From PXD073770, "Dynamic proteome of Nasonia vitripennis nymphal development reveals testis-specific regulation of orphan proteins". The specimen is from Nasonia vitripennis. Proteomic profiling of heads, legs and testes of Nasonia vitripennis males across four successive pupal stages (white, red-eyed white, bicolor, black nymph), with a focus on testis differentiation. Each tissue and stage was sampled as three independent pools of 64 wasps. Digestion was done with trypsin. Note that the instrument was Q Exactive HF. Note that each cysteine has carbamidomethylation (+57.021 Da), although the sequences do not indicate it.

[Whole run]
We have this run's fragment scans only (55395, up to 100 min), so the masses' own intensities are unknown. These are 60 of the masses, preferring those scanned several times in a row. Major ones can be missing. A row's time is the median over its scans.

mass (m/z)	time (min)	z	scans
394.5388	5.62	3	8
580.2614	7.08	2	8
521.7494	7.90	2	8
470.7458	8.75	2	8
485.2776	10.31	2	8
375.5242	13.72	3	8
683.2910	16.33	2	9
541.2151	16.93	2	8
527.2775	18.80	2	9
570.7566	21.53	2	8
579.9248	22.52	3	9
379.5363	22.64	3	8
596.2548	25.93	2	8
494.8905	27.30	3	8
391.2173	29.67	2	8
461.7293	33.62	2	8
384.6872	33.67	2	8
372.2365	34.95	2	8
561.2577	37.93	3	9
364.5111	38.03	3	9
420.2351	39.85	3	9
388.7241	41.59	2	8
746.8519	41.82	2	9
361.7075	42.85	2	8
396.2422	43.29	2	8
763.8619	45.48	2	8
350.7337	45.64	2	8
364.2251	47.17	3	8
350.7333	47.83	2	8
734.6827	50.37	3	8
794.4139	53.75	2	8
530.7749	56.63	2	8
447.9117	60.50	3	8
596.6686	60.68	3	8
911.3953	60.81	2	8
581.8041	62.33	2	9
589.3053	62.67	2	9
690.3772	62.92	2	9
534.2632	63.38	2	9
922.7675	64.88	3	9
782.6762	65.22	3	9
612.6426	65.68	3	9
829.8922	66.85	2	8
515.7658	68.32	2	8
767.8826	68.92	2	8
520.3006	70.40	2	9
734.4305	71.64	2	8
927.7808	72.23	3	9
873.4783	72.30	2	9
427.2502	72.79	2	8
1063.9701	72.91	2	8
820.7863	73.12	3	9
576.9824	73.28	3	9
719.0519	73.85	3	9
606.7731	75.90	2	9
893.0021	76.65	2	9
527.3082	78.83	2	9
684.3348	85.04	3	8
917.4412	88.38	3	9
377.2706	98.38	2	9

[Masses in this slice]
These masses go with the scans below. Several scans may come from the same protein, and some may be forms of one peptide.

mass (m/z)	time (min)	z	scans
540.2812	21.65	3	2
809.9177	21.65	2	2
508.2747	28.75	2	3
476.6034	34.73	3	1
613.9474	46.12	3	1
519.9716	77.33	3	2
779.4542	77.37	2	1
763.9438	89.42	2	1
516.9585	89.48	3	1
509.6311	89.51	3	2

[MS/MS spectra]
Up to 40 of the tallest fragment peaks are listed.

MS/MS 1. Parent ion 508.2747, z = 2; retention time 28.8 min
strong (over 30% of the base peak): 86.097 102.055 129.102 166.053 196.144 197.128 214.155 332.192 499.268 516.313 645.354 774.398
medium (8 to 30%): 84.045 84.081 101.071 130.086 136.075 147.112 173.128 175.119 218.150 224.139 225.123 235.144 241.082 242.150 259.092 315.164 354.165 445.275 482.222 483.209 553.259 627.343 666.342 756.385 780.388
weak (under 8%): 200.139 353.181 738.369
Peak assignments: {"84.045": "immonium E-H2O", "84.081": "immonium K-NH3", "86.097": "immonium L/I", "101.071": "a1", "102.055": "immonium E", "129.102": "y1-H2O", "130.086": "y1-NH3", "147.112": "y1", "200.139": "y2-H2O", "214.155": "a2", "218.150": "y2", "224.139": "b2-H2O", "225.123": "b2-NH3", "241.082": "EE-H2O internal", "242.150": "b2", "259.092": "EE internal", "315.164": "y3-NH3", "332.192": "y3", "353.181": "b3-H2O", "354.165": "b3-NH3", "445.275": "y4", "482.222": "b4-H2O", "483.209": "b4-NH3", "499.268": "prec-H2O^2", "516.313": "y5", "553.259": "b5-H2O", "627.343": "y6-H2O", "645.354": "y6", "666.342": "b6-H2O", "756.385": "y7-H2O", "774.398": "y7", "780.388": "b7-H2O"}
Best hit: QLEEALNAK
Posterior probability: 0.99
Alternative assignments: nothing close
Source protein: Kinectin (A0A7M7LV56)

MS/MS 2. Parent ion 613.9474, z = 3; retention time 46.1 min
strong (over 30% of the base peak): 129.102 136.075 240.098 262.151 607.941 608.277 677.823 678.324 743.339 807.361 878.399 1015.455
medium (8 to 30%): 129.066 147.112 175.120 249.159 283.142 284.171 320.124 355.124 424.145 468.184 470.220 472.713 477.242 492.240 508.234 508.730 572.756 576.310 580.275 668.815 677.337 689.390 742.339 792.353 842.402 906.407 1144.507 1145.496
Peak assignments: {"175.120": "y1", "240.098": "b2-NH3", "262.151": "y2", "355.124": "b3-NH3", "468.184": "b4-H2O", "472.713": "b8-H2O^2", "477.242": "PLEH internal", "492.240": "y4", "508.234": "y8^2", "508.730": "b9-NH3^2", "572.756": "y9^2", "607.941": "prec-H2O^3", "608.277": "prec-NH3^3", "668.815": "y11-H2O^2", "677.823": "y11^2", "678.324": "y5", "792.353": "y13^2", "807.361": "y6", "878.399": "y7", "1015.455": "y8", "1144.507": "y9", "1145.496": "b10-NH3"}
Best hit: QQDNPLEHAEWTESR
Posterior probability: 0.99
Alternative assignments: nothing close
Source protein: Kinectin (A0A7M7LV56)

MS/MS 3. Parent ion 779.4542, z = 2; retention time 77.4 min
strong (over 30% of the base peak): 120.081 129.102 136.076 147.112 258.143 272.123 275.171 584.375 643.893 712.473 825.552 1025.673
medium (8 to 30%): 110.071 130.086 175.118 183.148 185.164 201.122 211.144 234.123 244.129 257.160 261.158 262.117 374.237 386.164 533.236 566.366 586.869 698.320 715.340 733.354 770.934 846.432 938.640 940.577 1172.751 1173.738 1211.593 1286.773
Peak assignments: {"120.081": "immonium F", "129.102": "y1-H2O", "130.086": "y1-NH3", "147.112": "y1", "183.148": "PL-CO internal", "201.122": "SL internal", "211.144": "PL internal", "234.123": "NF-CO internal", "244.129": "a3", "257.160": "y2-H2O", "258.143": "y2-NH3", "262.117": "NF internal", "272.123": "b3", "275.171": "y2", "374.237": "y3", "386.164": "b4", "533.236": "b5", "584.375": "y5", "586.869": "y10^2", "643.893": "y11^2", "712.473": "y6", "715.340": "b7-H2O", "733.354": "b7", "770.934": "prec-NH3^2", "825.552": "y7", "846.432": "b8", "938.640": "y8", "1025.673": "y9", "1172.751": "y10", "1286.773": "y11"}
Best hit: DGVNFSLLKPLVQK
Posterior probability: 0.99
Alternative assignments: nothing close
Source protein: Kinectin (A0A7M7LV56)

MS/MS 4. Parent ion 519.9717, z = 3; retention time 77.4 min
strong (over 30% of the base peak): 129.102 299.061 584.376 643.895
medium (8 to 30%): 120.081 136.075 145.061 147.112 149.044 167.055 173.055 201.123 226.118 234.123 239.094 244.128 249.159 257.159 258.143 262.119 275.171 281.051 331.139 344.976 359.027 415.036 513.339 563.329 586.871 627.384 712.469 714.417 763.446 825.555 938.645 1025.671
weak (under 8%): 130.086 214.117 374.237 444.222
Same neutral mass as scan 3, in a different charge state and at about the same time. Shared peaks include that scan's y3, y5, y6, y7, y8, y9, y10^2 and y11^2.
Peak assignments: {"120.081": "immonium F", "129.102": "y1-H2O", "130.086": "y1-NH3", "145.061": "a2", "147.112": "y1", "173.055": "b2", "201.123": "SL internal", "214.117": "VN internal", "234.123": "NF-CO internal", "244.128": "a3", "257.159": "y2-H2O", "258.143": "y2-NH3", "262.119": "NF internal", "275.171": "y2", "374.237": "y3", "513.339": "y9^2", "584.376": "y5", "586.871": "y10^2", "643.895": "y11^2", "712.469": "y6", "825.555": "y7", "938.645": "y8", "1025.671": "y9"}
Best hit: DGVNFSLLKPLVQK
Posterior probability: 0.99
Alternative assignments: nothing close
Source protein: Kinectin (A0A7M7LV56)

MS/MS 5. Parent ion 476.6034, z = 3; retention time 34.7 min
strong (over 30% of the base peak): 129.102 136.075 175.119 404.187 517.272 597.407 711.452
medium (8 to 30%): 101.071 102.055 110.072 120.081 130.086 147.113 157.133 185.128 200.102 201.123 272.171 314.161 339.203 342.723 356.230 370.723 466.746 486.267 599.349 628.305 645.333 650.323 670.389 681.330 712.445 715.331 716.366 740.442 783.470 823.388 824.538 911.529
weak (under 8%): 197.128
Peak assignments: {"101.071": "immonium Q", "129.102": "b2^2", "157.133": "LA-CO internal", "175.119": "y1", "185.128": "LA internal", "200.102": "AQ internal", "314.161": "y6-H2O^2", "404.187": "y4", "486.267": "b4", "517.272": "y5", "599.349": "b5", "628.305": "y6-NH3", "645.333": "y6", "716.366": "y7", "783.470": "b7", "911.529": "b8"}
Best hit: KKNDILAQIGGDR
Posterior probability: 0.99
Alternative assignments: nothing close
Source protein: Kinectin (A0A7M7LV56)

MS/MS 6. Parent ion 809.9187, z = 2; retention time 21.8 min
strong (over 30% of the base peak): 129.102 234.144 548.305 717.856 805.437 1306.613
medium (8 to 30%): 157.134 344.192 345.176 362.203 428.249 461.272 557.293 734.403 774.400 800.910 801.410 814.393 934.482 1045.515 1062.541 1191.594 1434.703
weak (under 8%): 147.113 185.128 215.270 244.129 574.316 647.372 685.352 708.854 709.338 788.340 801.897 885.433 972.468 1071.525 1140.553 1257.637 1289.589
Peak assignments: {"129.102": "y1-H2O", "147.113": "y1", "157.134": "a2", "185.128": "b2", "234.144": "y2", "244.129": "KD internal", "344.192": "y3-H2O", "345.176": "y3-NH3", "362.203": "y3", "428.249": "b4", "461.272": "y4", "548.305": "y5", "557.293": "b5", "647.372": "y6", "685.352": "b6", "708.854": "y13-H2O^2", "709.338": "y13-NH3^2", "717.856": "y13^2", "734.403": "y7", "774.400": "y14^2", "800.910": "prec-H2O^2", "801.410": "prec-NH3^2", "805.437": "y8", "814.393": "b7", "885.433": "b8", "934.482": "y9", "972.468": "b9", "1045.515": "y10-NH3", "1062.541": "y10", "1071.525": "b10", "1140.553": "b11-H2O", "1191.594": "y11", "1257.637": "b12", "1289.589": "y12-NH3", "1306.613": "y12", "1434.703": "y13"}
Best hit: ALKDEQEASVSVQSK
Posterior probability: 0.99
Alternative assignments: nothing close
Source protein: Kinectin (A0A7M7LV56)

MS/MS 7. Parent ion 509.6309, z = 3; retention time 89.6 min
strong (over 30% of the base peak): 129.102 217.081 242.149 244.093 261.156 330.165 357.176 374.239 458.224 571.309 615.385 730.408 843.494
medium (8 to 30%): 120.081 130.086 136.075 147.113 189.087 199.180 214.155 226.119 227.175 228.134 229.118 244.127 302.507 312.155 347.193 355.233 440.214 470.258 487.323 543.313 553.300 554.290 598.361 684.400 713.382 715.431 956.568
Peak assignments: {"129.102": "y1-H2O", "130.086": "y1-NH3", "147.113": "y1", "189.087": "a2", "199.180": "IL-CO internal", "214.155": "IQ-CO internal", "217.081": "b2", "227.175": "IL internal", "228.134": "LN internal", "229.118": "ID internal", "242.149": "IQ internal", "244.093": "DQ internal", "244.127": "y2-NH3", "261.156": "y2", "312.155": "b3-H2O", "330.165": "b3", "355.233": "IQI internal", "357.176": "IDQ internal", "374.239": "y3", "440.214": "b4-H2O", "458.224": "b4", "470.258": "LIDQ internal", "487.323": "y4", "543.313": "a5", "553.300": "b5-H2O", "571.309": "b5", "598.361": "y5-NH3", "615.385": "y5", "713.382": "y6-NH3", "730.408": "y6", "843.494": "y7", "956.568": "y8"}
Best hit: SEIQILIDQLLNK
Posterior probability: 0.99
Alternative assignments: nothing close
Source protein: Kinectin (A0A7M7LV56)

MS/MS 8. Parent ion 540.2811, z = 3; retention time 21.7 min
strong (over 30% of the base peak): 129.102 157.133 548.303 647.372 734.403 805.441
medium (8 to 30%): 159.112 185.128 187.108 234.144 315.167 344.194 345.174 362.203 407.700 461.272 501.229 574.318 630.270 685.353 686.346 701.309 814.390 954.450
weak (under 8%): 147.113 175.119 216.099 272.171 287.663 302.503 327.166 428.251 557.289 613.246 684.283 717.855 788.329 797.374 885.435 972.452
Same neutral mass as scan 6, in a different charge state and at about the same time. The peaks in common include scan 6's y2, y3, y4, y5, y6, y7, y8 and y13^2.
Peak assignments: {"129.102": "y1-H2O", "147.113": "y1", "157.133": "a2", "159.112": "SV-CO internal", "185.128": "b2", "187.108": "SV internal", "216.099": "QS internal", "234.144": "y2", "315.167": "SVQ internal", "344.194": "y3-H2O", "345.174": "y3-NH3", "362.203": "y3", "407.700": "b7^2", "428.251": "b4", "461.272": "y4", "501.229": "KDEQ internal", "548.303": "y5", "557.289": "b5", "647.372": "y6", "685.353": "b6", "717.855": "y13^2", "734.403": "y7", "805.441": "y8", "814.390": "b7", "885.435": "b8", "954.450": "b9-H2O"}
Best hit: ALKDEQEASVSVQSK
Posterior probability: 0.99
Alternative assignments: nothing close
Source protein: Kinectin (A0A7M7LV56)

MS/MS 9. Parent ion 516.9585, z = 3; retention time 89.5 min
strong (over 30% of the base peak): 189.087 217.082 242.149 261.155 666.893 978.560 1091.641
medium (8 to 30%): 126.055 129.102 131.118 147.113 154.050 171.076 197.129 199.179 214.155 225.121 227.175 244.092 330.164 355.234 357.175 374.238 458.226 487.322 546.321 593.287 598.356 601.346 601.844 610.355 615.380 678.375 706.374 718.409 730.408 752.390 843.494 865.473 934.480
Against scan 7, the neutral mass is about 21.98 Da heavier. The peaks in common include scan 7's b2, b3, b4, y1, y2, y3, y4 and y5. Moved by the same mass: scan 7's y6 to 752.390, y7 to 865.473, y8 to 978.560.
Peak assignments: {"129.102": "y1-H2O", "147.113": "y1", "189.087": "a2", "199.179": "IL-CO internal", "214.155": "IQ-CO internal", "217.082": "b2", "227.175": "IL internal", "242.149": "IQ internal", "261.155": "y2", "330.164": "b3", "355.234": "IQI internal", "374.238": "y3", "458.226": "b4", "487.322": "y4", "546.321": "y9^2", "598.356": "y5-NH3", "601.346": "y10-H2O^2", "601.844": "y10-NH3^2", "610.355": "y10^2", "615.380": "y5", "666.893": "y11^2", "752.390": "y6", "865.473": "y7", "934.480": "b8", "978.560": "y8", "1091.641": "y9"}
Best hit: SEIQILIDQLLNK with a sodium ion in place of a proton (+21.982 Da) (unlocalised)
Posterior probability: 0.90
Alternative assignments: nothing close
Source protein: Kinectin (A0A7M7LV56)

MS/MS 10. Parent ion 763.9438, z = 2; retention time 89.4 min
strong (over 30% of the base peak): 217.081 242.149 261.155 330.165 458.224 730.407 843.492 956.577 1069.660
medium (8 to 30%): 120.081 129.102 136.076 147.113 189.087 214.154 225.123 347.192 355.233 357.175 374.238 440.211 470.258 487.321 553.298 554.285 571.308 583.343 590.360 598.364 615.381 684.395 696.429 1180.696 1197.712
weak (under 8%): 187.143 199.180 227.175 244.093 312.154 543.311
The same neutral mass as scan 7, at another charge and at about the same time. The peaks in common include scan 7's y1, y2, y3, y4, y5, y6, y7 and y8.
Peak assignments: {"129.102": "y1-H2O", "147.113": "y1", "189.087": "a2", "199.180": "IL-CO internal", "214.154": "IQ-CO internal", "217.081": "b2", "227.175": "IL internal", "242.149": "IQ internal", "244.093": "DQ internal", "261.155": "y2", "312.154": "b3-H2O", "330.165": "b3", "355.233": "IQI internal", "357.175": "IDQ internal", "374.238": "y3", "440.211": "b4-H2O", "458.224": "b4", "470.258": "LIDQ internal", "487.321": "y4", "543.311": "a5", "553.298": "b5-H2O", "554.285": "b5-NH3", "571.308": "b5", "590.360": "y10-H2O^2", "615.381": "y5", "684.395": "b6", "730.407": "y6", "843.492": "y7", "956.577": "y8", "1069.660": "y9", "1180.696": "y10-NH3", "1197.712": "y10"}
Best hit: SEIQILIDQLLNK
Posterior probability: 0.99
Alternative assignments: nothing close
Source protein: Kinectin (A0A7M7LV56)

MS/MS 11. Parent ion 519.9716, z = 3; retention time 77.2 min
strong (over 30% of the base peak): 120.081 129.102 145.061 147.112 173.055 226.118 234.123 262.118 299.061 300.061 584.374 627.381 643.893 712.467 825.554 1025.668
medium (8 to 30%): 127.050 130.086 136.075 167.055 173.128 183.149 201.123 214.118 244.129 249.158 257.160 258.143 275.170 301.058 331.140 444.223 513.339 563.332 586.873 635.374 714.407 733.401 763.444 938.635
The same precursor as scan 4 and at about the same time. Shared peaks include scan 4's y5, y6, y7, y8, y9, y9^2, y10^2 and y11^2.
Peak assignments: {"120.081": "immonium F", "129.102": "y1-H2O", "130.086": "y1-NH3", "145.061": "a2", "147.112": "y1", "173.055": "b2", "173.128": "SL-CO internal", "201.123": "SL internal", "214.118": "VN internal", "234.123": "NF-CO internal", "244.129": "a3", "257.160": "y2-H2O", "258.143": "y2-NH3", "262.118": "NF internal", "275.170": "y2", "513.339": "y9^2", "584.374": "y5", "586.873": "y10^2", "635.374": "y11-NH3^2", "643.893": "y11^2", "712.467": "y6", "825.554": "y7", "938.635": "y8", "1025.668": "y9"}
Best hit: DGVNFSLLKPLVQK
Posterior probability: 0.99
Alternative assignments: nothing close
Source protein: Kinectin (A0A7M7LV56)

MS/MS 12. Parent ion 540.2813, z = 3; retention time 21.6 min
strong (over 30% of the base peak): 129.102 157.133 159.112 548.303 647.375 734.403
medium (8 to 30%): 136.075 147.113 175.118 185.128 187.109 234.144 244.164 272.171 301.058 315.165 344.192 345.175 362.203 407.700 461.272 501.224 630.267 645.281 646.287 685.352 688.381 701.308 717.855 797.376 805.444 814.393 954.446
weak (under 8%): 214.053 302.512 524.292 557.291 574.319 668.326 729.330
Same precursor as scan 8 and at about the same time. Shared peaks include scan 8's y2, y3, y4, y5, y6, y7, y8 and y13^2.
Peak assignments: {"129.102": "y1-H2O", "147.113": "y1", "157.133": "a2", "159.112": "SV-CO internal", "185.128": "b2", "187.109": "SV internal", "234.144": "y2", "315.165": "SVQ internal", "344.192": "y3-H2O", "345.175": "y3-NH3", "362.203": "y3", "407.700": "b7^2", "461.272": "y4", "548.303": "y5", "557.291": "b5", "647.375": "y6", "668.326": "b6-NH3", "685.352": "b6", "717.855": "y13^2", "734.403": "y7", "805.444": "y8", "814.393": "b7", "954.446": "b9-H2O"}
Best hit: ALKDEQEASVSVQSK
Posterior probability: 0.99
Alternative assignments: nothing close
Source protein: Kinectin (A0A7M7LV56)

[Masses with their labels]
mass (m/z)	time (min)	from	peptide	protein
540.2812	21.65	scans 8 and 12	ALKDEQEASVSVQSK	Kinectin (A0A7M7LV56)
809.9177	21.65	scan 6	ALKDEQEASVSVQSK	Kinectin (A0A7M7LV56)
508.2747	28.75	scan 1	QLEEALNAK	Kinectin (A0A7M7LV56)
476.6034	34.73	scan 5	KKNDILAQIGGDR	Kinectin (A0A7M7LV56)
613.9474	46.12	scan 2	QQDNPLEHAEWTESR	Kinectin (A0A7M7LV56)
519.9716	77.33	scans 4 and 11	DGVNFSLLKPLVQK	Kinectin (A0A7M7LV56)
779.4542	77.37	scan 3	DGVNFSLLKPLVQK	Kinectin (A0A7M7LV56)
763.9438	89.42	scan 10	SEIQILIDQLLNK	Kinectin (A0A7M7LV56)
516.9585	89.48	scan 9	SEIQILIDQLLNK with a sodium ion in place of a proton (+21.982 Da) (unlocalised)	Kinectin (A0A7M7LV56)
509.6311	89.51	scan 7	SEIQILIDQLLNK	Kinectin (A0A7M7LV56)

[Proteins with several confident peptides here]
- Scans 1, 2, 3, 4, 5, 6, 7, 8, 9, 10, 11 and 12: 6 peptides of Kinectin (A0A7M7LV56). These scans cover residues 264-290, 296-323, 340-354 and 375-383 of its 1233 residues.